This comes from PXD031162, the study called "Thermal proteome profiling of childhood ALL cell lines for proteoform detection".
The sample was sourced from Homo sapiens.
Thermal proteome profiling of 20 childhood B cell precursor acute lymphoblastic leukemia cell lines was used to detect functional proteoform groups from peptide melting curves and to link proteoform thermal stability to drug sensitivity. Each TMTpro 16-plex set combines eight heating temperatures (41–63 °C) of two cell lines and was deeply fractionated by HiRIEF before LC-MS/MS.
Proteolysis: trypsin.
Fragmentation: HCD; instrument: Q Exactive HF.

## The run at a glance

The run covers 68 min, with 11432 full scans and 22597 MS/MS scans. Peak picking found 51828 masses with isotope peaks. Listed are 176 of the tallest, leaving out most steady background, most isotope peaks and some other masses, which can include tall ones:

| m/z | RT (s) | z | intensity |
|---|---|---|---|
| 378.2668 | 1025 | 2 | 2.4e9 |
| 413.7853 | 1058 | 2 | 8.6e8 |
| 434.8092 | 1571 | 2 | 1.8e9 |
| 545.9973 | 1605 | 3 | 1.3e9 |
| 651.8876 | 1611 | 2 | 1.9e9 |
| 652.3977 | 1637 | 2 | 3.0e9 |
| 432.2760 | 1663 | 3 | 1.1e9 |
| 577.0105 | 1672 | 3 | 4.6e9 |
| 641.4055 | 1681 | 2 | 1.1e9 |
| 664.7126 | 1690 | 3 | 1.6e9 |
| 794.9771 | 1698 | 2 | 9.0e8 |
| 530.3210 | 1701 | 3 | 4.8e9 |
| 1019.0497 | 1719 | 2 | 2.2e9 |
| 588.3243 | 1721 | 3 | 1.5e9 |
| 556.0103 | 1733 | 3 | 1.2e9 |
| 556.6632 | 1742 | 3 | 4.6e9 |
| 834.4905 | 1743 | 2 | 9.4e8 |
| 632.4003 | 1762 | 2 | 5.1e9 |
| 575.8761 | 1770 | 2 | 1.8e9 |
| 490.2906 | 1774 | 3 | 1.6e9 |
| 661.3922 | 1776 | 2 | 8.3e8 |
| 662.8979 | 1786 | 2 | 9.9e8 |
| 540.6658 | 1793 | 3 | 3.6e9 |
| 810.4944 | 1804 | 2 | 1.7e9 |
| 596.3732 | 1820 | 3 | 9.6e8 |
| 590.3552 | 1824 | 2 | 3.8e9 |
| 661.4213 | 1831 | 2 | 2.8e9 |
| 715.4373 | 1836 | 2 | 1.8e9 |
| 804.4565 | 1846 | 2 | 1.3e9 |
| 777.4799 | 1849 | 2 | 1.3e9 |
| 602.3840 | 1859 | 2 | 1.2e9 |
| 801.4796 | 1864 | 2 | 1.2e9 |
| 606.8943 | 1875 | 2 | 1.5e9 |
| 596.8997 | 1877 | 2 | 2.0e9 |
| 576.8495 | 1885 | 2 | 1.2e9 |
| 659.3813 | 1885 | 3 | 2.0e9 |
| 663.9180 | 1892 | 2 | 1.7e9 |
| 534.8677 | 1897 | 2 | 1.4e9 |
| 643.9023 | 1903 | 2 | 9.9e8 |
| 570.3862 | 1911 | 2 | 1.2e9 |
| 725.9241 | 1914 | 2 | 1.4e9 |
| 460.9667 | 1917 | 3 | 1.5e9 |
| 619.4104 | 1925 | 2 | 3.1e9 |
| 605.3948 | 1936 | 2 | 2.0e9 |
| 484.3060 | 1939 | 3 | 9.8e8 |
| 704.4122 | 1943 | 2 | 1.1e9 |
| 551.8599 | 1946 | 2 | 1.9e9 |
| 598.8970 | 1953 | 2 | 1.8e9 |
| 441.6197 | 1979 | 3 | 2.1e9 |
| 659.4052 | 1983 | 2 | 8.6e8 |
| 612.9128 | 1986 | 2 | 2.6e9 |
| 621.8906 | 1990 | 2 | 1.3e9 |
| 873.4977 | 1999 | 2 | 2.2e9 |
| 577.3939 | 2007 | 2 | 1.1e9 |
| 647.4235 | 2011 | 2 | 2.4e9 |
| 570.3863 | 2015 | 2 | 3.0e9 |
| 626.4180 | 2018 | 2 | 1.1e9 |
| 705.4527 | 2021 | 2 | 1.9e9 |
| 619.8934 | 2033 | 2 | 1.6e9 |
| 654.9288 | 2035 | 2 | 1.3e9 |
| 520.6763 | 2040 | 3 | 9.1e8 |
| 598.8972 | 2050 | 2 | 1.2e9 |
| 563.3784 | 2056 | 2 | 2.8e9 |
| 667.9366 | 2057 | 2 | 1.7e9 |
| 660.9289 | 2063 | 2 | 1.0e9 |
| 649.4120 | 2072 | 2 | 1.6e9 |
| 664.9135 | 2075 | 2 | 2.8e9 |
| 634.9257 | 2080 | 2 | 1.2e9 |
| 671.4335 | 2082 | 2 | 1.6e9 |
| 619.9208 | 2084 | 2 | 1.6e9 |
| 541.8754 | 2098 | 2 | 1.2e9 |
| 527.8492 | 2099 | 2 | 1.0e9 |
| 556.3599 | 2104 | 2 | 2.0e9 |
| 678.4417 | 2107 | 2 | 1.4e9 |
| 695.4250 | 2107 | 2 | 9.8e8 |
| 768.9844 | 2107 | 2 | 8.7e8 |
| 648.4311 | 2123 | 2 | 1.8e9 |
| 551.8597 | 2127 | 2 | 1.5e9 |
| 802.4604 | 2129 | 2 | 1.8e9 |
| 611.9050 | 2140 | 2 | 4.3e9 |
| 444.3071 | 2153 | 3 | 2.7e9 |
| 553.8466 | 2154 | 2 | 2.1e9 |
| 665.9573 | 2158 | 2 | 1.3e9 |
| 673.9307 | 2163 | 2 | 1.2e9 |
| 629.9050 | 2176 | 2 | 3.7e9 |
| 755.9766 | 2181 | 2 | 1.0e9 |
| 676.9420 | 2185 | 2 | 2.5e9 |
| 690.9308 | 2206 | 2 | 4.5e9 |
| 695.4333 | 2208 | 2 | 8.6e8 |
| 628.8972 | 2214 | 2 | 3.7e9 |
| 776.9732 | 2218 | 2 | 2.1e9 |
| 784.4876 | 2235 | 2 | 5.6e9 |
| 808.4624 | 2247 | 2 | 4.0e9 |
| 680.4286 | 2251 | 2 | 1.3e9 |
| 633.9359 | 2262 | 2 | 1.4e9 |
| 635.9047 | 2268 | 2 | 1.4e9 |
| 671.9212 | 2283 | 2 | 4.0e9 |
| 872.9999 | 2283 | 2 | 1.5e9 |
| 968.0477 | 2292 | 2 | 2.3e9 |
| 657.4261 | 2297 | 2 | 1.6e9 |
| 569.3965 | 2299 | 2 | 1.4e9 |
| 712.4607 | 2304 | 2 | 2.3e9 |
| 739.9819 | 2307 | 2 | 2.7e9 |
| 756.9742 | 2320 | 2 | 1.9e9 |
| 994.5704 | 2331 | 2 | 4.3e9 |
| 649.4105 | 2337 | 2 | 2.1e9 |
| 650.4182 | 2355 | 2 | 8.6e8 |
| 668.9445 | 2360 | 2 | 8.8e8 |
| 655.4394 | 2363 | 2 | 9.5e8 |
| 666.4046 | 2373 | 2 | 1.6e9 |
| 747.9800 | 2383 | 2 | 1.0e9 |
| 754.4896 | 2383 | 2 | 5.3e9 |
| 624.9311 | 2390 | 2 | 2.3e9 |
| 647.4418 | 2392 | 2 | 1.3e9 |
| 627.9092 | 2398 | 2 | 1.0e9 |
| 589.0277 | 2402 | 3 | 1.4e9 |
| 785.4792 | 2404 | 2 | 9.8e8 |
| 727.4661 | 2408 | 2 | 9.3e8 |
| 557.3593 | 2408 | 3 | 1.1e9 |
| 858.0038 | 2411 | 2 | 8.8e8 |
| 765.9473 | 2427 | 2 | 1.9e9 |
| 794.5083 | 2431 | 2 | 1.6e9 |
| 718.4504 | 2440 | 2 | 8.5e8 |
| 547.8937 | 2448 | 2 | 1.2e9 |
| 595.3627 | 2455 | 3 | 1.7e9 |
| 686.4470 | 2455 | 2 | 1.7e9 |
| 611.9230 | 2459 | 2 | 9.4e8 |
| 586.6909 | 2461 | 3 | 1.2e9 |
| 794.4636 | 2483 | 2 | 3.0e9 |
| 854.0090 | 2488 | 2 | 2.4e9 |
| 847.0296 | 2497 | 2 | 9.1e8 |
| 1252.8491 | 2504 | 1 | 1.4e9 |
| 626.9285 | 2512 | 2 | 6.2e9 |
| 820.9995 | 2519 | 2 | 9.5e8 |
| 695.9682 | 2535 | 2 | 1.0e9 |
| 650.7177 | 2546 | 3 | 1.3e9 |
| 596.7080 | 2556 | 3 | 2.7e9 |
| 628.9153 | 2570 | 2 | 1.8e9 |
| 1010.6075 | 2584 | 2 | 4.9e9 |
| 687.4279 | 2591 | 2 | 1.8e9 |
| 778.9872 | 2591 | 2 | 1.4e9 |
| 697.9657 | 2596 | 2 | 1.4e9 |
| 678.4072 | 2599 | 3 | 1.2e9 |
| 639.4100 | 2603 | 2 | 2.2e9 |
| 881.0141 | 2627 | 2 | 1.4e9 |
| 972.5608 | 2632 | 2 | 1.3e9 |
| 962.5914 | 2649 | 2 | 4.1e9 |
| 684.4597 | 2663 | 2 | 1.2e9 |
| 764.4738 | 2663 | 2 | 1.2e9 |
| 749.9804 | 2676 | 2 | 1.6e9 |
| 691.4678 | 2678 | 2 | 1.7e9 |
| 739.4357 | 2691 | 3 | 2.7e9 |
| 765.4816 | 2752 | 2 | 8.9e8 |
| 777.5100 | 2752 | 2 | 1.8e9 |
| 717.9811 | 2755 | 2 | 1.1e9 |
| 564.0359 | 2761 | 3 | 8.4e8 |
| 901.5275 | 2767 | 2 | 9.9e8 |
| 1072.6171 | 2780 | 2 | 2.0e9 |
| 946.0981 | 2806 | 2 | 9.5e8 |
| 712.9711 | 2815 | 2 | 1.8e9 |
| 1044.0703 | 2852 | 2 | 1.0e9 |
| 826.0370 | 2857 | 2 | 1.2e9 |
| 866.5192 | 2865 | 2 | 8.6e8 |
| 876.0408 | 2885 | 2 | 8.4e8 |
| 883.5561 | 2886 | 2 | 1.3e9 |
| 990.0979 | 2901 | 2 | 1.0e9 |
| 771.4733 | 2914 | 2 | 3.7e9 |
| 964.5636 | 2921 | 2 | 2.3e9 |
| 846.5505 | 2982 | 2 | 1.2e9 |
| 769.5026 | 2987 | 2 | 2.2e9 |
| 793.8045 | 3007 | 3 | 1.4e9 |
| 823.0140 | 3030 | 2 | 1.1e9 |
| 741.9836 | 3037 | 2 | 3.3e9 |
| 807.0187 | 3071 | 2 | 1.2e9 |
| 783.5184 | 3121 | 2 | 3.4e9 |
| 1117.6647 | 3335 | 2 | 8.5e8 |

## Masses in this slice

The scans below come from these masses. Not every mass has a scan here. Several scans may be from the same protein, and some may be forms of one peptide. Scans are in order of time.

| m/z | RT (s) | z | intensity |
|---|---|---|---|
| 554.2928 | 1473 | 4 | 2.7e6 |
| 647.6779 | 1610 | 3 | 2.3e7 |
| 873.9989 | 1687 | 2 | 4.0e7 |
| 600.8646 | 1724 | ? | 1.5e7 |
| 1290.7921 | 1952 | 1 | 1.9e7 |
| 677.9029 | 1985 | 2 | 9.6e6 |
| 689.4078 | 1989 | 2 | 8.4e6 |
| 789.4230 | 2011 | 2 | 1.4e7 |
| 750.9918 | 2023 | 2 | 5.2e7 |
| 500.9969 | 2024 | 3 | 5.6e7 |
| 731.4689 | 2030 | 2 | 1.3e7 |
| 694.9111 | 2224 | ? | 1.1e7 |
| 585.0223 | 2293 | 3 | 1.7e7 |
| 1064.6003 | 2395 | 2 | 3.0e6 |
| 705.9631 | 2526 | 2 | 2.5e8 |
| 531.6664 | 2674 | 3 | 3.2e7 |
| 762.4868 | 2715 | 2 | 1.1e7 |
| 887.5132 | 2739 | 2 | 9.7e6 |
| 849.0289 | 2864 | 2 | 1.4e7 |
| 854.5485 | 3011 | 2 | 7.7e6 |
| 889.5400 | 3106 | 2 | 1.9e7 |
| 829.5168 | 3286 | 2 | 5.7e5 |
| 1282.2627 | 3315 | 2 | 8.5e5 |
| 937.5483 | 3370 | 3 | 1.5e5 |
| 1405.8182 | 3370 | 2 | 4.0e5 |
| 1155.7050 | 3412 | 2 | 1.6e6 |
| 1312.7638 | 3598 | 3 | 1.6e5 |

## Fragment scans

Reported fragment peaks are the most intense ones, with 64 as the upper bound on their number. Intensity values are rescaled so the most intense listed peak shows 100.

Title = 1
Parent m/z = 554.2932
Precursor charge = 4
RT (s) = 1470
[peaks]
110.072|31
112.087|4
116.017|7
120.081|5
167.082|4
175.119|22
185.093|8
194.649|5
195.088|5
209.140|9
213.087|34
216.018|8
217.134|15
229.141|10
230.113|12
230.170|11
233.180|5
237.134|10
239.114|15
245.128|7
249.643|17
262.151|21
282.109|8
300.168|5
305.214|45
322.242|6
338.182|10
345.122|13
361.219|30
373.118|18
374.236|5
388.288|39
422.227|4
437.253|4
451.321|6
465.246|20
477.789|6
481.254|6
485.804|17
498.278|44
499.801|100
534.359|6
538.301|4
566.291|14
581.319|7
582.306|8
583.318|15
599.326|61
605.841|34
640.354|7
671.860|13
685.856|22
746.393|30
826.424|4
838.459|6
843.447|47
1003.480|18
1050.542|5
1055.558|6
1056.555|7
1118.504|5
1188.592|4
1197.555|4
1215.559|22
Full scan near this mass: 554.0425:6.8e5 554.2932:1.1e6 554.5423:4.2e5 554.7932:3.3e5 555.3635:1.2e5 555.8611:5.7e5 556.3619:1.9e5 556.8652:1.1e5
Assigned peaks:
ion	m/z
b(3)(2+)	499.801
y(5)	599.326
y(7)	843.447
tag ion	305.214
y(4)	498.278
b(5)(2+)	605.841
int. PD	213.087
immonium H	110.072
y(3)	361.219
y(6)	746.393
y(10)	1215.559
b(6)(2+)	685.856
y(1)	175.119
y(2)	262.151
b(1)	465.246
y(8)	1003.480
int. PDC[Carbamidomethyl]	373.118
y(4)(2+)	249.643
int. TH	239.114
b(2)	566.291
int. HV	237.134
int. THV	338.182
int. HV-28	209.140
int. PFTHV	582.306
int. PD-28	185.093
y(2)-17	245.128
y(5)-18	581.319
int. TK[TMTpro]	534.359
y(4)-17	481.254
y(9)	1118.504
y(5)(2+)	300.168
immonium F	120.081
y(7)(2+)	422.227
y(10)-18	1197.555
y(7)-17	826.424
a(2)	538.301
immonium R-17	112.087
a(1)	437.253
Top hit: [TMTpro]-C[Carbamidomethyl]TK[TMTpro]PDC[Carbamidomethyl]PFTHVSR with an M+1 precursor 0.99
Protein: Zinc finger CCCH domain-containing protein 14 (ZC3H14, Q6PJT7)

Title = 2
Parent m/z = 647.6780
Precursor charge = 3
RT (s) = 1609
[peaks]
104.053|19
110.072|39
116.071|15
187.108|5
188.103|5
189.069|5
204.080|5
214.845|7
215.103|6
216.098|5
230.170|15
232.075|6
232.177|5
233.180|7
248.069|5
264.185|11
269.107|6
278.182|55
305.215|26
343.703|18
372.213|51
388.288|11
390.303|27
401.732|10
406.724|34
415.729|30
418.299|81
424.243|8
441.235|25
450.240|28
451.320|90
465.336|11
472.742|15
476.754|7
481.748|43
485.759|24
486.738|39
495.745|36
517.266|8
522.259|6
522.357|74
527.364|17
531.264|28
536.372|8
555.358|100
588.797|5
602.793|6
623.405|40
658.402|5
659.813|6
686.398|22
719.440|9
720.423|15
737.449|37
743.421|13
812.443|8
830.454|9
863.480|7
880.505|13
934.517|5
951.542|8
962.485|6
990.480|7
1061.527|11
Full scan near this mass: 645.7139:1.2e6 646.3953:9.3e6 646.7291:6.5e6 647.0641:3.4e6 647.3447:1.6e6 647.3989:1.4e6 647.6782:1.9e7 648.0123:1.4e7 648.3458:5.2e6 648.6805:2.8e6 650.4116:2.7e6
Assigned peaks:
ion	m/z
b(2)	555.358
y(1)	451.320
b(1)	418.299
y(2)	522.357
b(2)(2+)	278.182
b(4)(2+)	372.213
y(3)	623.405
immonium H	110.072
b(6)-18(2+)	486.738
y(4)	737.449
b(6)(2+)	495.745
b(5)-18(2+)	406.724
b(5)(2+)	415.729
b(7)(2+)	531.264
a(1)	390.303
tag ion	305.215
b(3)	686.398
immonium M	104.053
b(3)(2+)	343.703
a(2)	527.364
y(4)-17	720.423
y(5)	880.505
b(4)	743.421
b(7)	1061.527
b(5)	830.454
y(4)-18	719.440
b(5)-18	812.443
y(6)	951.542
y(5)-17	863.480
b(6)	990.480
b(9)(2+)	659.813
b(8)(2+)	602.793
int. C[Carbamidomethyl]A	232.075
int. HM	269.107
b(7)-18(2+)	522.259
int. AE[Methyl]	215.103
a(6)	962.485
int. C[Carbamidomethyl]A-28	204.080
int. NT	216.098
a(3)	658.402
int. AE[Methyl]-28	187.108
int. NT-28	188.103
int. SC[Carbamidomethyl]	248.069
int. MG	189.069
y(6)-17	934.517
Top hit: [TMTpro]-IHMGSC[Carbamidomethyl]AE[Methyl]NTAK[TMTpro] 0.90
Protein: Acetyl-CoA acetyltransferase, mitochondrial (ACAT1, P24752)

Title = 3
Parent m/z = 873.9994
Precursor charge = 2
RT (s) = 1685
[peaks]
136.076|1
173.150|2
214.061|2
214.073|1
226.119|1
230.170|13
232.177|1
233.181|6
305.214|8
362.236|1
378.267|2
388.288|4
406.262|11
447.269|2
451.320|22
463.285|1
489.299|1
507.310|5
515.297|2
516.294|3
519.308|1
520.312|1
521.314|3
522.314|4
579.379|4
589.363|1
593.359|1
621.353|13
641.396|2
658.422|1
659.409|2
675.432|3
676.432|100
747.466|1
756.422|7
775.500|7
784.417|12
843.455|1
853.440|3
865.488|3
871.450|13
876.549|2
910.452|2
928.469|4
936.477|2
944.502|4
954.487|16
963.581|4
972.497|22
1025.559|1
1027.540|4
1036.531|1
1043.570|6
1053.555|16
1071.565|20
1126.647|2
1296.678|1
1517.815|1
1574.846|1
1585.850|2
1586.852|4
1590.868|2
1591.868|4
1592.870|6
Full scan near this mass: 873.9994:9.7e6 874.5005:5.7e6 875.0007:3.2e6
Assigned peaks:
ion	m/z
y(3)	676.432
b(6)	972.497
y(1)	451.320
b(7)	1071.565
b(6)-18	954.487
b(7)-18	1053.555
b(3)	621.353
b(5)	871.450
b(4)	784.417
b(1)	406.262
tag ion	305.214
y(4)	775.500
a(4)	756.422
a(7)	1043.570
b(2)	507.310
y(2)	579.379
a(6)	944.502
y(6)	963.581
b(5)-18	853.440
p-17(2+)	865.488
a(1)	378.267
y(5)	876.549
y(7)	1126.647
y(3)-17	659.409
immonium Y	136.076
a(5)	843.455
y(3)-18	658.422
a(3)	593.359
b(2)-18	489.299
int. PQ	226.119
b(9)	1296.678
Top hit: [TMTpro]-TTNYSTVPQK[TMTpro] 0.99
Protein: Zinc finger CCCH domain-containing protein 14 (ZC3H14, Q6PJT7)

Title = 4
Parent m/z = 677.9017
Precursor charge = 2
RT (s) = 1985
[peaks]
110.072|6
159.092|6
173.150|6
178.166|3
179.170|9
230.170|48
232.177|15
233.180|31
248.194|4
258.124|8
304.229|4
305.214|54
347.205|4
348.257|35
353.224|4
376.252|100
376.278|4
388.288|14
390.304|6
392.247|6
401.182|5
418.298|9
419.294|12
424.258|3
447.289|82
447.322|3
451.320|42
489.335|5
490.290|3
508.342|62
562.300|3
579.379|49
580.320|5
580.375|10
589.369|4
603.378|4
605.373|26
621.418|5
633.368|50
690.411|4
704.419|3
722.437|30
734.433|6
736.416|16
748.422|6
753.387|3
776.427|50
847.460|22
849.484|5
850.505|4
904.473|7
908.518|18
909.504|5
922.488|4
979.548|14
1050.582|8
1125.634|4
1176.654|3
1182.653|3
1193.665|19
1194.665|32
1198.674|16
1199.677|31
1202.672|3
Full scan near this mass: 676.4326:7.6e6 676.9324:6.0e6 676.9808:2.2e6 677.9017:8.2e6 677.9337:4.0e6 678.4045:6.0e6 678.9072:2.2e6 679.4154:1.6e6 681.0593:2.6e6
Assigned peaks:
ion	m/z
b(1)	376.252
b(2)	447.289
y(2)	508.342
tag ion	305.214
b(3)	633.368
b(4)	776.427
y(3)	579.379
y(1)	451.320
a(1)	348.257
y(4)	722.437
a(3)	605.373
b(5)	847.460
y(5)	908.518
y(6)	979.548
a(2)	419.294
int. AW	258.124
immonium W	159.092
int. AWE[Methyl]	401.182
Top hit: [TMTpro]-AAWE[Methyl]AGK[TMTpro] 0.90
Protein: Acetyl-CoA acetyltransferase, mitochondrial (ACAT1, P24752)

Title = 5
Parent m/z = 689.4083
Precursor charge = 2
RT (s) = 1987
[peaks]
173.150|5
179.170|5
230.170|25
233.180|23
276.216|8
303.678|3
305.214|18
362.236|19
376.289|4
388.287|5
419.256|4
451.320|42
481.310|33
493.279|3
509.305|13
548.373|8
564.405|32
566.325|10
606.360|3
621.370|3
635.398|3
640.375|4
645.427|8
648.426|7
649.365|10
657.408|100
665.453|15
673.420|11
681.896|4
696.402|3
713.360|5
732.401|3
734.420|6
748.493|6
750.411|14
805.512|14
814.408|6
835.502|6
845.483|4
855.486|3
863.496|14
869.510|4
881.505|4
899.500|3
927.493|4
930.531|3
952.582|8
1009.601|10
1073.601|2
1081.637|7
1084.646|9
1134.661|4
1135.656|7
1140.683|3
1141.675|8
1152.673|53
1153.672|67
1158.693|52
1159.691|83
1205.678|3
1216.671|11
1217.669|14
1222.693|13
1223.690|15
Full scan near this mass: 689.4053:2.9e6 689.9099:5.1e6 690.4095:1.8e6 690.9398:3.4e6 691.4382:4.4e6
Assigned peaks:
ion	m/z
p-64(2+)	657.408
y(1)	451.320
a(2)	481.310
y(2)	564.405
b(1)	362.236
tag ion	305.214
y(3)	665.453
y(5)-64	805.512
b(5)-64	750.411
b(6)-64	863.496
b(2)	509.305
b(4)-64	649.365
b(3)	566.325
y(6)-64	952.582
y(3)-17	648.426
y(4)-64	748.493
b(5)	814.408
b(4)	713.360
b(6)	927.493
y(5)	869.510
a(6)	899.500
Top hit: [TMTpro]-GFGM[Oxidation]TLK[TMTpro] 0.99
Protein: Cap-specific mRNA (nucleoside-2'-O-)-methyltransferase 1 (CMTR1, Q8N1G2)

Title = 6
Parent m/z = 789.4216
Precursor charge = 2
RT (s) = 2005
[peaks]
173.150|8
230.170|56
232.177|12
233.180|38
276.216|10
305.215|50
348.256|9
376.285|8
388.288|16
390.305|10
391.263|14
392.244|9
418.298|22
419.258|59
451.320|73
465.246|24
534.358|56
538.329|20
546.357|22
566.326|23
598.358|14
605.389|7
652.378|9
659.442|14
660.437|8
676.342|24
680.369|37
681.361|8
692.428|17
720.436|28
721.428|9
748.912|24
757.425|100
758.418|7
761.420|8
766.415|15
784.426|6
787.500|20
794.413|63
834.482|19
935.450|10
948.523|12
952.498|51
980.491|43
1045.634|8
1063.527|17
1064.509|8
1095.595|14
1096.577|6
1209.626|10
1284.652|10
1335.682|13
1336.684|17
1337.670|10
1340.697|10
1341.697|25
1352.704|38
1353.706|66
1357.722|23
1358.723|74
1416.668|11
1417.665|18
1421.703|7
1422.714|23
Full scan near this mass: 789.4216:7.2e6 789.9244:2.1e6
Assigned peaks:
ion	m/z
p-64(2+)	757.425
y(1)	451.320
b(4)	794.413
b(1)	419.258
y(2)-64	534.358
a(5)	952.498
tag ion	305.215
b(5)	980.491
b(3)	680.369
y(3)-64	720.436
b(2)	566.326
a(2)	538.329
y(4)-64	834.482
b(6)-64	1063.527
a(4)	766.415
y(2)	598.358
y(6)-64	1095.595
a(1)	391.263
y(5)-64	948.523
a(3)	652.378
Top hit: [TMTpro]-NFNNWM[Oxidation]K[TMTpro] 0.99
Protein: mRNA cap guanine-N(7) methyltransferase (RNMT, O43148)

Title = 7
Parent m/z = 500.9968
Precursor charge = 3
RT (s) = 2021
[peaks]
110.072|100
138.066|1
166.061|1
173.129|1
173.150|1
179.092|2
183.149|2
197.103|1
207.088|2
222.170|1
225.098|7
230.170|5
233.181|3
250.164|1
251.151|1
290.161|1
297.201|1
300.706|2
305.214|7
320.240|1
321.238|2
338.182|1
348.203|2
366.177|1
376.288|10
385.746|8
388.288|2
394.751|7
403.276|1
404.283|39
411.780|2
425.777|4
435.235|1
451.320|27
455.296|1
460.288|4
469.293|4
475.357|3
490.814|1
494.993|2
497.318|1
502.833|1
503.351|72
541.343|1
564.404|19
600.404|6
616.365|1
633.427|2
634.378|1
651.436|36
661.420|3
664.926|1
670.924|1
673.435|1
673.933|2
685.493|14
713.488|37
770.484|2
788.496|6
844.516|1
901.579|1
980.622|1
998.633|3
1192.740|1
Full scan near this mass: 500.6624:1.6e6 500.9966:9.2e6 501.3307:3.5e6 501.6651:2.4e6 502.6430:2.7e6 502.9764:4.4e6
Assigned peaks:
ion	m/z
immonium H	110.072
b(2)	503.351
b(1)	404.283
b(4)	713.488
y(3)	651.436
y(1)	451.320
y(2)	564.404
a(4)	685.493
a(1)	376.288
y(4)-18(2+)	385.746
y(4)(2+)	394.751
int. HS	225.098
tag ion	305.214
b(3)	600.404
y(4)	788.496
b(6)-18(2+)	460.288
b(5)(2+)	425.777
b(6)(2+)	469.293
a(2)	475.357
y(6)	998.633
y(4)-18	770.484
y(3)-18	633.427
int. HS-18	207.088
p-18(3+)	494.993
int. PLH	348.203
y(6)-18(2+)	490.814
int. HS-28	197.103
int. LHS	338.182
y(5)	901.579
int. LH	251.151
int. PLHS	435.235
y(6)-18	980.622
Top hit: [TMTpro]-VVPLHSLK[TMTpro] 0.99
Protein: Prolyl endopeptidase (PREP, P48147)

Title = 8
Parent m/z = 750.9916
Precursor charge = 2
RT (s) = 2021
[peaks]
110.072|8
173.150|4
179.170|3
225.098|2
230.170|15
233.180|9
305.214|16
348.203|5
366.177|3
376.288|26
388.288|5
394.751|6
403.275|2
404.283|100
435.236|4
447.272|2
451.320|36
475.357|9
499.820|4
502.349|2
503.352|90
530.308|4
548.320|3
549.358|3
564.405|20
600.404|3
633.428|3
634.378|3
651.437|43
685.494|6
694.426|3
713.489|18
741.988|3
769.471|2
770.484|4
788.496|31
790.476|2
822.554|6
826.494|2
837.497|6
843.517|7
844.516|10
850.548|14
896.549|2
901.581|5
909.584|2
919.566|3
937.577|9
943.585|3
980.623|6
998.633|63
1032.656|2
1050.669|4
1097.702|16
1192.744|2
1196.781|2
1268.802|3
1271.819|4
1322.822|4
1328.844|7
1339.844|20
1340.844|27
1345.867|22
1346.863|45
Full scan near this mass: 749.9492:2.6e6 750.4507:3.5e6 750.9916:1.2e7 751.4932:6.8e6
The same neutral mass as scan 7, in a different charge state and at about the same time. Shared peaks include that scan's b(4), y(1), y(2), y(3), y(4), y(4)(2+), y(5) and y(6).
Assigned peaks:
ion	m/z
b(1)	404.283
b(2)	503.352
y(6)	998.633
y(3)	651.437
y(1)	451.320
y(4)	788.496
a(1)	376.288
y(2)	564.405
b(4)	713.489
y(7)	1097.702
tag ion	305.214
b(5)	850.548
a(2)	475.357
b(6)	937.577
immonium H	110.072
a(5)	822.554
y(6)-18	980.623
a(4)	685.494
y(4)(2+)	394.751
y(5)	901.581
int. PLH	348.203
y(6)(2+)	499.820
b(7)	1050.669
y(4)-18	770.484
int. PLHS	435.236
b(6)-18	919.566
b(3)	600.404
p-18(2+)	741.988
int. PLHSL	548.320
y(7)(2+)	549.358
y(3)-18	633.428
b(7)-18	1032.656
a(6)	909.584
int. HS	225.098
int. VPLH	447.272
Top hit: [TMTpro]-VVPLHSLK[TMTpro] 0.99
Protein: Prolyl endopeptidase (PREP, P48147)

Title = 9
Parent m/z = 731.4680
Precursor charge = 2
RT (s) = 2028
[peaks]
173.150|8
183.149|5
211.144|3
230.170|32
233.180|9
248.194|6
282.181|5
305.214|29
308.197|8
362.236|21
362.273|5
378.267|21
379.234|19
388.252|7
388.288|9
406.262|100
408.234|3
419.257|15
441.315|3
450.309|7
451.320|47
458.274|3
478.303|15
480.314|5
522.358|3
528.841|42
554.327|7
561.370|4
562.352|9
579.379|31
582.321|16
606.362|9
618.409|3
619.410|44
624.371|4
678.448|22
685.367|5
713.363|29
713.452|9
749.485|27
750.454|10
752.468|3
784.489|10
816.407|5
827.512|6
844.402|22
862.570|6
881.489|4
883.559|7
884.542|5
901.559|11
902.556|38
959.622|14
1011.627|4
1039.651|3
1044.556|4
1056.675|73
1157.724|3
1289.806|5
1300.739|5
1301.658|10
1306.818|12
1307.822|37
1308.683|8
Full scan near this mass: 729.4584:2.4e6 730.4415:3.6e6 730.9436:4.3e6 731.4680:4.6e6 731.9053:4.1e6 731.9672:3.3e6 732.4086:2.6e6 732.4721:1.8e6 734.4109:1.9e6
Assigned peaks:
ion	m/z
b(1)	406.262
y(7)	1056.675
y(1)	451.320
y(7)(2+)	528.841
y(2)	579.379
tag ion	305.214
y(4)	749.485
y(3)	678.448
a(1)	378.267
int. PPIA	379.234
int. PPIAV	478.303
y(6)	959.622
b(5)	784.489
int. PPIAVQ	606.362
b(4)	713.452
y(2)-17	562.352
int. PPI	308.197
b(6)	883.559
y(5)	862.570
y(6)(2+)	480.314
int. PIA	282.181
int. PI-28	183.149
y(2)-18	561.370
int. PI	211.144
y(7)-17	1039.651
Top hit: [TMTpro]-TPPIAVQK[TMTpro] 0.99
Protein: DNA nucleotidylexotransferase (DNTT, P04053)
Likely co-fragmented peptide: [TMTpro]-NYMMPAK[TMTpro] [z=2] - y(2) 522.358, b(2) 582.321, y(3) 619.410, b(3) 713.363, y(4) 750.454, b(4) 844.402, y(5) 881.489, y(6) 1044.556

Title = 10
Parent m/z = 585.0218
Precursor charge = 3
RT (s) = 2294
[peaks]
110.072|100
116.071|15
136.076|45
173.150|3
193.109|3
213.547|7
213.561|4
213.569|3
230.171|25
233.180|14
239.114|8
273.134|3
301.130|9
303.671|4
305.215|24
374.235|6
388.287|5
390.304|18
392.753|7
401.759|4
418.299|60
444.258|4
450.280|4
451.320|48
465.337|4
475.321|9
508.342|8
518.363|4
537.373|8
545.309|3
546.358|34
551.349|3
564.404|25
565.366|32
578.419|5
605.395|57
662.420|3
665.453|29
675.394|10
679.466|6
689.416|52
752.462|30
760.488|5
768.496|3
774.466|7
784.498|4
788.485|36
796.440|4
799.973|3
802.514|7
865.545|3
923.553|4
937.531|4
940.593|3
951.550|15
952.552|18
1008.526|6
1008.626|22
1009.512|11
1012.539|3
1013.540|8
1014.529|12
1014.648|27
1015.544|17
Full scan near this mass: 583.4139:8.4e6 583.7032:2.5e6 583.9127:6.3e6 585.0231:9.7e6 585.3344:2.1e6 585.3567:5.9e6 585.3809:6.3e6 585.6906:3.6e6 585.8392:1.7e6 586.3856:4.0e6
Assigned peaks:
ion	m/z
immonium H	110.072
b(1)	418.299
b(4)	689.416
y(1)	451.320
immonium Y	136.076
b(5)	788.485
b(3)	546.358
y(3)	665.453
y(2)	564.404
tag ion	305.215
a(1)	390.304
b(6)	951.550
int. YH	301.130
b(2)	475.321
int. HT	239.114
y(4)	802.514
y(4)-18(2+)	392.753
a(5)	760.488
y(4)-18	784.498
a(6)	923.553
a(3)	518.363
y(4)(2+)	401.759
int. YH-28	273.134
Top hit: [TMTpro]-LGAE[Methyl]VYHTLK[TMTpro] 0.90
Protein: Gamma-enolase (ENO2, P09104)

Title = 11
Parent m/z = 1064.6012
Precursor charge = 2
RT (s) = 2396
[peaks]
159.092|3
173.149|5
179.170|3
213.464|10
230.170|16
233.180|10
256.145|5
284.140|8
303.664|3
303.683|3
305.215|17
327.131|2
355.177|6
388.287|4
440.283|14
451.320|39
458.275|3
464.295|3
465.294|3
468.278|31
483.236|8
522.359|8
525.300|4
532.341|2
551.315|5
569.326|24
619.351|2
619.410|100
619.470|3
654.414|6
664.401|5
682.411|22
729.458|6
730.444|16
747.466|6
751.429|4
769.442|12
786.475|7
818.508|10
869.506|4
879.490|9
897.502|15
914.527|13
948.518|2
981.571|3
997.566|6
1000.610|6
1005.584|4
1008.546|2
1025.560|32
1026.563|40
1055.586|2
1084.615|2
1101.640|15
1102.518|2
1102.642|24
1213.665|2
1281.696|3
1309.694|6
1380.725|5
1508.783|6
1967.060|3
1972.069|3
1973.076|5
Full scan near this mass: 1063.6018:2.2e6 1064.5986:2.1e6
Assigned peaks: -
Top hit: no confident match

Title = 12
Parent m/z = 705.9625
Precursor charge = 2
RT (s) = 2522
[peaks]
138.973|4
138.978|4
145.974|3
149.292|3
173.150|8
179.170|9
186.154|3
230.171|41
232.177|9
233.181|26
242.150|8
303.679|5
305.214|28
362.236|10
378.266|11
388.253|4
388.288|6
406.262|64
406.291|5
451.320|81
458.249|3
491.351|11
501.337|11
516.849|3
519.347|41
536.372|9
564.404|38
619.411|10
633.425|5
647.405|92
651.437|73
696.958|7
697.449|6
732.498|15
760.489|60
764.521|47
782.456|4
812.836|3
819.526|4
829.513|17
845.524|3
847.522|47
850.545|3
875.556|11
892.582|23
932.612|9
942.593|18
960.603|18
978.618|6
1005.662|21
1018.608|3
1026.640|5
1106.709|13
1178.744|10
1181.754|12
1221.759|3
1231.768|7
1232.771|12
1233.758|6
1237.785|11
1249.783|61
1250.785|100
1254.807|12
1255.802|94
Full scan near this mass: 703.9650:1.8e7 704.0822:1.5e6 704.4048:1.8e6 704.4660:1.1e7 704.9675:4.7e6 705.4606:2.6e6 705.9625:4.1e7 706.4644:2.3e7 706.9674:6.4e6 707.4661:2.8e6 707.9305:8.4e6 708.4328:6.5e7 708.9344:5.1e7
Assigned peaks:
ion	m/z
b(3)	647.405
y(1)	451.320
y(3)	651.437
b(1)	406.262
b(4)	760.489
b(5)	847.522
y(4)	764.521
b(2)	519.347
y(2)	564.404
tag ion	305.214
y(5)	892.582
y(6)	1005.662
b(6)-18	942.593
b(6)	960.603
b(5)-18	829.513
a(4)	732.498
b(2)-18	501.337
a(2)	491.351
y(5)-17	875.556
a(1)	378.266
a(3)	619.411
a(6)	932.612
int. IQ	242.150
p-18(2+)	696.958
p-17(2+)	697.449
y(3)-18	633.425
a(5)	819.526
Top hit: [TMTpro]-TIQLSIK[TMTpro] 0.70

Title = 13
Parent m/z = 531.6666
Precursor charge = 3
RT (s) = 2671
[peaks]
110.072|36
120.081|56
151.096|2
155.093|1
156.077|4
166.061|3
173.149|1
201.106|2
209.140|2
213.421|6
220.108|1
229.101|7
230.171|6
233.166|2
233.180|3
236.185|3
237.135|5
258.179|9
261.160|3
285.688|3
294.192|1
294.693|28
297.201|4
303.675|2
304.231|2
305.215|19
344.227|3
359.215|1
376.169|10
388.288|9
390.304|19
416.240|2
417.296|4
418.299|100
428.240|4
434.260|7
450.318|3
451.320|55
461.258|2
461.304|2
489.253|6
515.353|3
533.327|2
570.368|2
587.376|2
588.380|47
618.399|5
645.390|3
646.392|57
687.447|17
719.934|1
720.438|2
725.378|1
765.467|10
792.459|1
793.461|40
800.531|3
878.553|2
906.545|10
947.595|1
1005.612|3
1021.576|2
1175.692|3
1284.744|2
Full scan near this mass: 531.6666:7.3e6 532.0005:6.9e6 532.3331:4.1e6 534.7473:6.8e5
Assigned peaks:
ion	m/z
b(1)	418.299
b(3)	646.392
immonium F	120.081
y(1)	451.320
y(2)	588.380
b(4)	793.461
immonium H	110.072
y(2)(2+)	294.693
a(1)	390.304
tag ion	305.215
y(3)	687.447
int. PMF	376.169
a(4)	765.467
b(5)	906.545
int. PM	229.101
int. PMFI	489.253
int. VH	237.135
a(3)	618.399
int. FI	261.160
b(6)	1005.612
y(4)	800.531
y(7)	1175.692
b(2)	515.353
y(3)(2+)	344.227
int. VH-28	209.140
y(2)-18	570.368
int. PM-28	201.106
int. FI-28	233.166
a(5)	878.553
y(5)	947.595
int. PMFIVH	725.378
Top hit: [TMTpro]-IPMFIVHK[TMTpro] 0.99
Protein: Prolyl endopeptidase (PREP, P48147)

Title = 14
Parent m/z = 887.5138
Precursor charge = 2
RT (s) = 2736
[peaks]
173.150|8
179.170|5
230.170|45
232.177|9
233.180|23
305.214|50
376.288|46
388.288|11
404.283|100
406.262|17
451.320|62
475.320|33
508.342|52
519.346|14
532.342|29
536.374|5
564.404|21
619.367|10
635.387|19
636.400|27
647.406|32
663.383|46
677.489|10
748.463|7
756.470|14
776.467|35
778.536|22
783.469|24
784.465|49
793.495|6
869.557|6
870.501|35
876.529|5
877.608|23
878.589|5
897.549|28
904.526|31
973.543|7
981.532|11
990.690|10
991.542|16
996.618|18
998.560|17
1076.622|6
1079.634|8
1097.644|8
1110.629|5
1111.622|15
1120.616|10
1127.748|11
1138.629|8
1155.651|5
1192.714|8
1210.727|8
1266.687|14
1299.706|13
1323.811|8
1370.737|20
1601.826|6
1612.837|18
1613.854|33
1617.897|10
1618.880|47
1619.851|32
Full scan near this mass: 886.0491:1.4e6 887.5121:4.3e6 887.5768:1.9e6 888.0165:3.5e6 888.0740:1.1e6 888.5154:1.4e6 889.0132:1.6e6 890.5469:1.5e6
Assigned peaks:
ion	m/z
b(1)	404.283
y(1)	451.320
y(2)	508.342
tag ion	305.214
a(1)	376.288
b(4)	663.383
y(5)	870.501
b(5)	776.467
b(2)	475.320
b(6)	904.526
b(3)	532.342
y(3)	636.400
y(4)	783.469
y(10)	1370.737
a(4)	635.387
y(6)	998.560
b(9)	1266.687
y(9)	1299.706
y(6)-17	981.532
b(8)-18	1120.616
b(8)	1138.629
b(7)-18	973.543
a(8)	1110.629
a(6)	876.529
Top hit: [TMTpro]-VAGMLQSFQGK[TMTpro] 0.99
Protein: NADH-ubiquinone oxidoreductase 75 kDa subunit, mitochondrial (NDUFS1, P28331)

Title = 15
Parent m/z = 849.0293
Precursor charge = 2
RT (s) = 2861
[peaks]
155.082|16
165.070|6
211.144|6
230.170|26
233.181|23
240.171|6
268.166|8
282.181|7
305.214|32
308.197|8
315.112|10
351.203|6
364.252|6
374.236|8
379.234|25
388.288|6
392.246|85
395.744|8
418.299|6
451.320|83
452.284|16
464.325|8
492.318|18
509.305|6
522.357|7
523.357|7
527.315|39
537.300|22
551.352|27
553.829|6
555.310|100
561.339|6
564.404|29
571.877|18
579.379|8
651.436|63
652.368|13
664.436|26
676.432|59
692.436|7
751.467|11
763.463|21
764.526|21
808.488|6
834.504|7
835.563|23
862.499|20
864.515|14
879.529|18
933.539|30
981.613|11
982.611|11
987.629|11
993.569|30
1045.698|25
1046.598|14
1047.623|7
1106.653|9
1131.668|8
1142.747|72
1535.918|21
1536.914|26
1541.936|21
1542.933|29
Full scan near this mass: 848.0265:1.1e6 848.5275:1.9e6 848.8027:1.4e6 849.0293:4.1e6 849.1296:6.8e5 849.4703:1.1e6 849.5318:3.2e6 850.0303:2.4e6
Assigned peaks:
ion	m/z
b(2)	555.310
b(1)	392.246
y(1)	451.320
y(8)	1142.747
y(3)	651.436
a(2)	527.315
tag ion	305.214
b(6)	933.539
y(2)	564.404
int. PPLA	379.234
y(7)	1045.698
y(5)	835.563
b(2)-18	537.300
y(4)	764.526
b(5)	862.499
int. PPLAI	492.318
y(8)(2+)	571.877
b(3)	652.368
int. PPL	308.197
int. PLA	282.181
a(5)	834.504
int. PL	211.144
a(1)	364.252
Top hit: [TMTpro]-SYPPLAISLK[TMTpro] 0.99
Protein: Homeobox protein cut-like 1 (CUX1, P39880)

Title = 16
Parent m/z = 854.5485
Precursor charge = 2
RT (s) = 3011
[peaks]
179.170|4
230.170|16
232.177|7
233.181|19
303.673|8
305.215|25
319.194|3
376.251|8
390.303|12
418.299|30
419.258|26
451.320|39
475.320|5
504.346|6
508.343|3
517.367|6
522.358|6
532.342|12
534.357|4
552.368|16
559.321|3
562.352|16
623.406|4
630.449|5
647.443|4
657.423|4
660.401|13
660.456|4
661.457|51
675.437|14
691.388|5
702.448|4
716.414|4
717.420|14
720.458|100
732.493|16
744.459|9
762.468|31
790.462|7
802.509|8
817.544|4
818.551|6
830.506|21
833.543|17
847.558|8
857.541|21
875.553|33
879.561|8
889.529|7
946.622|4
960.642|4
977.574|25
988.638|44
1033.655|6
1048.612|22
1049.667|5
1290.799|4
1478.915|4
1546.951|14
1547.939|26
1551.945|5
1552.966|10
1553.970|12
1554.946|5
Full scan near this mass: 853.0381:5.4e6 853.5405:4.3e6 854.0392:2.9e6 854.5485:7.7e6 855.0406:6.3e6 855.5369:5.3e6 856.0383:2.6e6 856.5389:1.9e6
Assigned peaks:
ion	m/z
y(4)	720.458
b(7)	988.638
y(1)	451.320
b(6)	875.553
b(5)	762.468
b(1)	418.299
tag ion	305.215
b(6)-18	857.541
y(5)	833.543
y(2)	552.368
b(3)	562.352
b(4)	675.437
a(1)	390.303
b(5)-18	744.459
a(6)	847.558
y(7)	1033.655
b(2)	475.320
y(6)	946.622
b(4)-18	657.423
a(7)	960.642
y(3)	623.406
a(4)	647.443
a(3)	534.357
y(4)-18	702.448
y(10)	1290.799
Top hit: [TMTpro]-LGSLSLLPATK[TMTpro] 0.99
Protein: Acetyl-CoA acetyltransferase, mitochondrial (ACAT1, P24752)

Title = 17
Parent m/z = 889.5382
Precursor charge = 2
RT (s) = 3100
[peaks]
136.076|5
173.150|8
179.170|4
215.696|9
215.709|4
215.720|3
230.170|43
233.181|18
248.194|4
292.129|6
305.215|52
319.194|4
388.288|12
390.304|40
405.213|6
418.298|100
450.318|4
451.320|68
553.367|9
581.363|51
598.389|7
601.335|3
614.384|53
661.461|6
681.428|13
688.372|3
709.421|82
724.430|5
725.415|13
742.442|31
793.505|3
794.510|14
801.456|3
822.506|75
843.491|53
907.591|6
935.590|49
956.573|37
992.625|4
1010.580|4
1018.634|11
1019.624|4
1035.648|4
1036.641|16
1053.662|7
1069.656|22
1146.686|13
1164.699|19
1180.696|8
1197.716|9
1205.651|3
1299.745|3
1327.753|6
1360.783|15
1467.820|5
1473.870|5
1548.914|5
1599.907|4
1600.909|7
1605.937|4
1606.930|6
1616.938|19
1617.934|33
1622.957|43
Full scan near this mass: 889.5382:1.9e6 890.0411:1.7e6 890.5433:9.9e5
Assigned peaks:
ion	m/z
b(1)	418.298
b(3)	709.421
b(4)	822.506
y(1)	451.320
y(4)	843.491
y(2)	614.384
tag ion	305.215
b(2)	581.363
b(5)	935.590
a(1)	390.304
y(5)	956.573
y(3)	742.442
y(6)	1069.656
b(7)	1164.699
b(6)	1036.641
y(8)	1360.783
a(4)	794.510
a(3)	681.428
b(7)-18	1146.686
y(3)-17	725.415
b(6)-18	1018.634
a(2)	553.367
y(7)	1197.716
y(7)-17	1180.696
a(5)	907.591
b(8)	1327.753
int. YQ	292.129
int. YQL	405.213
immonium Y	136.076
y(3)-18	724.430
Top hit: [TMTpro]-LYQLLTQYK[TMTpro] 0.99
Protein: Regulator of microtubule dynamics protein 1 (RMDN1, Q96DB5)

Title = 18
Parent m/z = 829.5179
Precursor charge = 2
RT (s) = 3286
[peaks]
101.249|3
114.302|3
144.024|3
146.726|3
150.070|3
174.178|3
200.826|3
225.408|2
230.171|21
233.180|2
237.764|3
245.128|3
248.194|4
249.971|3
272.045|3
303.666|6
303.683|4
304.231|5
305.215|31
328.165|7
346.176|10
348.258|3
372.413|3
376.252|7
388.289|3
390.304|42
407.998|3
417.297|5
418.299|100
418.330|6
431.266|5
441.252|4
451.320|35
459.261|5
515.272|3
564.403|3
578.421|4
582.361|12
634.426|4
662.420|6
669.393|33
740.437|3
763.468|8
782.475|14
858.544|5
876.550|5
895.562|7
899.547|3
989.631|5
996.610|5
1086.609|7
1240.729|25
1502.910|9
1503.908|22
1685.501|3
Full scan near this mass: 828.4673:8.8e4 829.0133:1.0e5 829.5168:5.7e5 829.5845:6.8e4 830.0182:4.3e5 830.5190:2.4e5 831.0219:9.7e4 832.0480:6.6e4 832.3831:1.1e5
Assigned peaks:
ion	m/z
b(1)	418.299
a(1)	390.304
y(1)	451.320
y(3)	669.393
tag ion	305.215
y(8)	1240.729
y(4)	782.475
y(2)	582.361
int. PFT	346.176
b(4)	763.468
y(5)	895.562
int. PFT-18	328.165
b(3)	662.420
int. PFTI	459.261
y(6)	996.610
b(6)	989.631
b(5)	876.550
b(5)-18	858.544
a(3)	634.426
int. PF	245.128
Top hit: [TMTpro]-LPFTIISMK[TMTpro] 0.99
Protein: DNA nucleotidylexotransferase (DNTT, P04053)

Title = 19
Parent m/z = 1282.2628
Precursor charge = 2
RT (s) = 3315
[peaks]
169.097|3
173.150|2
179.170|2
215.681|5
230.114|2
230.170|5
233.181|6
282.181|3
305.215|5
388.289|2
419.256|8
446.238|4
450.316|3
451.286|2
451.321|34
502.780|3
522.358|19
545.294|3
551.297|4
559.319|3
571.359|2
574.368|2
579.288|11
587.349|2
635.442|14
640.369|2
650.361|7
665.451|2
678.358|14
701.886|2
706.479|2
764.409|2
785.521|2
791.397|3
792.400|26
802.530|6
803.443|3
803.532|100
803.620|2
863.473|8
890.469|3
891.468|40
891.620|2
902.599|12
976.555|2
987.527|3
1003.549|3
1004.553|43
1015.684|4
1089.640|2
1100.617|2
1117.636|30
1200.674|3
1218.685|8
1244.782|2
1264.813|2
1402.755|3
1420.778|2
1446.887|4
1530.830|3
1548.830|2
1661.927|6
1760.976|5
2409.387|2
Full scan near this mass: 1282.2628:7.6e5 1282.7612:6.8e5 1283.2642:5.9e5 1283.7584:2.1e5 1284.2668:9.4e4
Assigned peaks:
ion	m/z
y(5)	803.532
b(6)	1004.553
b(5)	891.468
y(1)	451.321
b(7)	1117.636
b(4)	792.400
y(2)	522.358
b(3)	678.358
y(3)	635.442
y(6)	902.599
b(2)	579.288
b(1)	419.256
b(8)	1218.685
a(5)	863.473
a(3)	650.361
b(12)	1661.927
tag ion	305.215
b(13)	1760.976
y(7)	1015.684
a(2)	551.297
y(11)	1446.887
b(8)-18	1200.674
b(6)-17	987.527
int. PAL	282.181
b(11)-18	1530.830
int. PA	169.097
b(7)-17	1100.617
y(9)	1244.782
a(6)	976.555
a(7)	1089.640
y(4)	706.479
b(11)	1548.830
a(4)	764.409
int. TQ	230.114
b(10)	1420.778
Top hit: [TMTpro]-NC[Carbamidomethyl]VNVLITTTQLVPALAK[TMTpro] 0.99
Protein: Protein phosphatase EYA3 (EYA3, Q99504)

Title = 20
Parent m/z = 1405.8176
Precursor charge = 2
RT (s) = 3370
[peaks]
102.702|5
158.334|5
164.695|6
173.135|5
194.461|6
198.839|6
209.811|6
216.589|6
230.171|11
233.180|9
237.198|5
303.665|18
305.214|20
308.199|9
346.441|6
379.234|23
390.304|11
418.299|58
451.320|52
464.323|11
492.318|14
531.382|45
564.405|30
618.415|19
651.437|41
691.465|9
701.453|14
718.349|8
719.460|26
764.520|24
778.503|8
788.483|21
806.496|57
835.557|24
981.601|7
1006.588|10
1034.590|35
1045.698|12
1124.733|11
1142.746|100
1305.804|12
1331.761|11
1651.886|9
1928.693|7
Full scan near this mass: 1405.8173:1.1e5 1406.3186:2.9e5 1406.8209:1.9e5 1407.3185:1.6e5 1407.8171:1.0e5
Relative to scan 15, this peptide measures about 1113.58 Da heavier. Recurring here: scan 15's y(1), y(2), y(3), y(4), y(5), y(7) and y(8).
Assigned peaks:
ion	m/z
y(8)	1142.746
b(1)	418.299
b(5)	806.496
y(1)	451.320
b(2)	531.382
y(3)	651.437
b(7)	1034.590
y(2)	564.405
b(4)	719.460
y(5)	835.557
y(4)	764.520
int. PPLA	379.234
b(5)-18	788.483
tag ion	305.214
b(3)	618.415
b(4)-18	701.453
int. PPLAI	492.318
y(9)	1305.804
y(7)	1045.698
a(1)	390.304
y(8)-18	1124.733
b(10)	1331.761
a(7)	1006.588
a(4)	691.465
int. PPL	308.199
a(5)	778.503
Top hit: [TMTpro]-LLSTSPMPTVSSYPPLAISLK[TMTpro] 0.99
Protein: Homeobox protein cut-like 1 (CUX1, P39880)

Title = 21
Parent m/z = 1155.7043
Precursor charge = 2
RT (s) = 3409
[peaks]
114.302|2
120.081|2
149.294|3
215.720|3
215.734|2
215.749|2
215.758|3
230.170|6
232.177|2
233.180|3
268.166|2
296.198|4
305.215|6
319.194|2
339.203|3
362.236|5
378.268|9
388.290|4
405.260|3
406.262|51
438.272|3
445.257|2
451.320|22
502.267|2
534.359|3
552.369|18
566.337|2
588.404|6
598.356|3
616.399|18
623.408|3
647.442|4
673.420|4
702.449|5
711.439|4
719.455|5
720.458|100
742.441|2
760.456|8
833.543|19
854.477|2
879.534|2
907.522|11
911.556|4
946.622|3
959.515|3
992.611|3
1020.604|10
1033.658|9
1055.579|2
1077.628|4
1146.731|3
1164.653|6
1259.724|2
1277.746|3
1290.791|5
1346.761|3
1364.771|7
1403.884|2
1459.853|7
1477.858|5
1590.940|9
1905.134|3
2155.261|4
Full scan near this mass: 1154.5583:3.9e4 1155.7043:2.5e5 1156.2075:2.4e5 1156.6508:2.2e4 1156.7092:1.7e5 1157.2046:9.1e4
Compared with scan 16, the neutral mass is about 602.31 Da heavier. The peaks in common include scan 16's y(1), y(2), y(3), y(4), y(5), y(6), y(7) and y(10). Moved by the same mass: that scan's b(1) to 1020.604 (b(7) here), b(2) to 1077.628 (b(8) here), b(3) to 1164.653 (b(9) here), b(4) to 1277.746 (b(10) here), b(5) to 1364.771 (b(11) here).
Assigned peaks:
ion	m/z
y(4)	720.458
b(1)	406.262
y(1)	451.320
y(5)	833.543
y(2)	552.369
b(3)	616.399
b(6)	907.522
b(7)	1020.604
b(13)	1590.940
y(7)	1033.658
a(1)	378.268
b(5)	760.456
b(12)-18	1459.853
b(11)	1364.771
tag ion	305.215
b(9)	1164.653
a(3)	588.404
b(12)	1477.858
y(10)	1290.791
y(11)(2+)	702.449
b(8)	1077.628
b(4)	673.420
b(10)	1277.746
a(7)	992.611
y(6)	946.622
y(2)-18	534.359
y(16)	1905.134
y(8)	1146.731
b(11)-18	1346.761
y(3)	623.408
y(11)	1403.884
int. PIG	268.166
immonium F	120.081
b(10)-18	1259.724
int. PIGSF	502.267
b(5)-18	742.441
Top hit: [TMTpro]-TPIGSFLGSLSLLPATK[TMTpro] 0.99
Protein: Acetyl-CoA acetyltransferase, mitochondrial (ACAT1, P24752)

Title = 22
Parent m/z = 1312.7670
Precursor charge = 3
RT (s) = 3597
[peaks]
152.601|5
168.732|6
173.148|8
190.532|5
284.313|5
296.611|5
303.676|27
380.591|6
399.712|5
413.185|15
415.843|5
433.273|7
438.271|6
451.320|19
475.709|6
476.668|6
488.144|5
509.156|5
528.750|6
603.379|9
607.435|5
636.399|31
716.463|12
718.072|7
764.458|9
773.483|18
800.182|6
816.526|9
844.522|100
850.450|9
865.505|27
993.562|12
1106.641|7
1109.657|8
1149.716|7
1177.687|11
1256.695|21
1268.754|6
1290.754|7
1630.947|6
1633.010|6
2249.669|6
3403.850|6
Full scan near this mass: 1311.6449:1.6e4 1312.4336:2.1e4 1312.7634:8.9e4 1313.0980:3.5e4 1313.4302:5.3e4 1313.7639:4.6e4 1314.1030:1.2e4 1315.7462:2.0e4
Assigned peaks:
ion	m/z
b(6)	844.522
y(3)	636.399
y(5)	865.505
b(10)	1256.695
y(1)	451.320
b(5)	773.483
int. PPAM[Oxidation]	413.185
b(4)	716.463
y(6)	993.562
y(8)	1177.687
a(6)	816.526
b(3)	603.379
y(4)	764.458
b(9)	1109.657
y(7)	1106.641
b(1)	433.273
int. PLLN	438.271
Top hit: [TMTpro]-QGLLGAPPAM[Oxidation]PLLNGPALSTALLQLALQTQGQK[TMTpro] with an M+1 precursor 0.75; or [TMTpro]-QGLLGAPPAM[Oxidation]PLLN[Deamidated]GPALSTALLQLALQTQGQK[TMTpro] 0.10
Deamidation and a 13C precursor both add about 1 Da.
Protein: Ribonucleoprotein PTB-binding 1 (RAVER1, Q8IY67)

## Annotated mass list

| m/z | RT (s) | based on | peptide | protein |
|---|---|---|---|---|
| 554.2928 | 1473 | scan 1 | [TMTpro]-C[Carbamidomethyl]TK[TMTpro]PDC[Carbamidomethyl]PFTHVSR with an M+1 precursor | ZC3H14 |
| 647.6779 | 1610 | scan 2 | [TMTpro]-IHMGSC[Carbamidomethyl]AE[Methyl]NTAK[TMTpro] | ACAT1 |
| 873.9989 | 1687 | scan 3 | [TMTpro]-TTNYSTVPQK[TMTpro] | ZC3H14 |
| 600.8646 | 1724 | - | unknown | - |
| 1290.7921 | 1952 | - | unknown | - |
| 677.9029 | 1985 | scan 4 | [TMTpro]-AAWE[Methyl]AGK[TMTpro] | ACAT1 |
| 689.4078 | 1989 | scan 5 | [TMTpro]-GFGM[Oxidation]TLK[TMTpro] | CMTR1 |
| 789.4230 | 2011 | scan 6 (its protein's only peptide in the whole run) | [TMTpro]-NFNNWM[Oxidation]K[TMTpro] | RNMT (rests on one peptide) |
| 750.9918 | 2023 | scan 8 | [TMTpro]-VVPLHSLK[TMTpro] | PREP |
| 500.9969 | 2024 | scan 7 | [TMTpro]-VVPLHSLK[TMTpro] | PREP |
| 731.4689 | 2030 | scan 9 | [TMTpro]-TPPIAVQK[TMTpro] | DNTT |
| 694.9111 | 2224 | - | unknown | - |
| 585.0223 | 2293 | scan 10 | [TMTpro]-LGAE[Methyl]VYHTLK[TMTpro] | ENO2 |
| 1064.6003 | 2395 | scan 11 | unknown | - |
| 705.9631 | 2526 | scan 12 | [TMTpro]-TIQLSIK[TMTpro] (uncertain) | - |
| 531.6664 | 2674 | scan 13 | [TMTpro]-IPMFIVHK[TMTpro] | PREP |
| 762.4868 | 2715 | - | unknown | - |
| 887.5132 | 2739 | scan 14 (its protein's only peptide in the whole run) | [TMTpro]-VAGMLQSFQGK[TMTpro] | NDUFS1 (rests on one peptide) |
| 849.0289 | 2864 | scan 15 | [TMTpro]-SYPPLAISLK[TMTpro] | CUX1 |
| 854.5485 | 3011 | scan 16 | [TMTpro]-LGSLSLLPATK[TMTpro] | ACAT1 |
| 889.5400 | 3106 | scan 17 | [TMTpro]-LYQLLTQYK[TMTpro] | RMDN1 |
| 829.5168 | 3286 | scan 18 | [TMTpro]-LPFTIISMK[TMTpro] | DNTT |
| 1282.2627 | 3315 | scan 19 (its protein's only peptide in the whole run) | [TMTpro]-NC[Carbamidomethyl]VNVLITTTQLVPALAK[TMTpro] | EYA3 (rests on one peptide) |
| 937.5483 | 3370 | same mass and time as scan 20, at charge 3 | [TMTpro]-LLSTSPMPTVSSYPPLAISLK[TMTpro] | CUX1 |
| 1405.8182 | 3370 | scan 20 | [TMTpro]-LLSTSPMPTVSSYPPLAISLK[TMTpro] | CUX1 |
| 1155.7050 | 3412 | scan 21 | [TMTpro]-TPIGSFLGSLSLLPATK[TMTpro] | ACAT1 |
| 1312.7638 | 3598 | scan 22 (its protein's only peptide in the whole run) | [TMTpro]-QGLLGAPPAM[Oxidation]PLLNGPALSTALLQLALQTQGQK[TMTpro] with an M+1 precursor (uncertain) | RAVER1 (rests on one peptide) |

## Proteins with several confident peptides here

- Scans 1 and 3: 2 peptides of Zinc finger CCCH domain-containing protein 14 (ZC3H14, Q6PJT7). These scans cover residues 369-378 and 647-659 of its 736 residues.
- Scans 2, 4, 16 and 21: 4 peptides of Acetyl-CoA acetyltransferase, mitochondrial (ACAT1, P24752). These scans cover residues 50-66, 191-202 and 224-230 of its 427 residues.
- Scans 7, 8 and 13: 2 peptides of Prolyl endopeptidase (PREP, P48147). These scans cover residues 450-457 and 644-651 of its 710 residues.
- Scans 9 and 18: 2 peptides of DNA nucleotidylexotransferase (DNTT, P04053). These scans cover residues 142-149 and 201-209 of its 509 residues.
- Scans 15 and 20: 2 peptides of Homeobox protein cut-like 1 (CUX1, P39880). These scans cover residues 745-765 of its 1505 residues.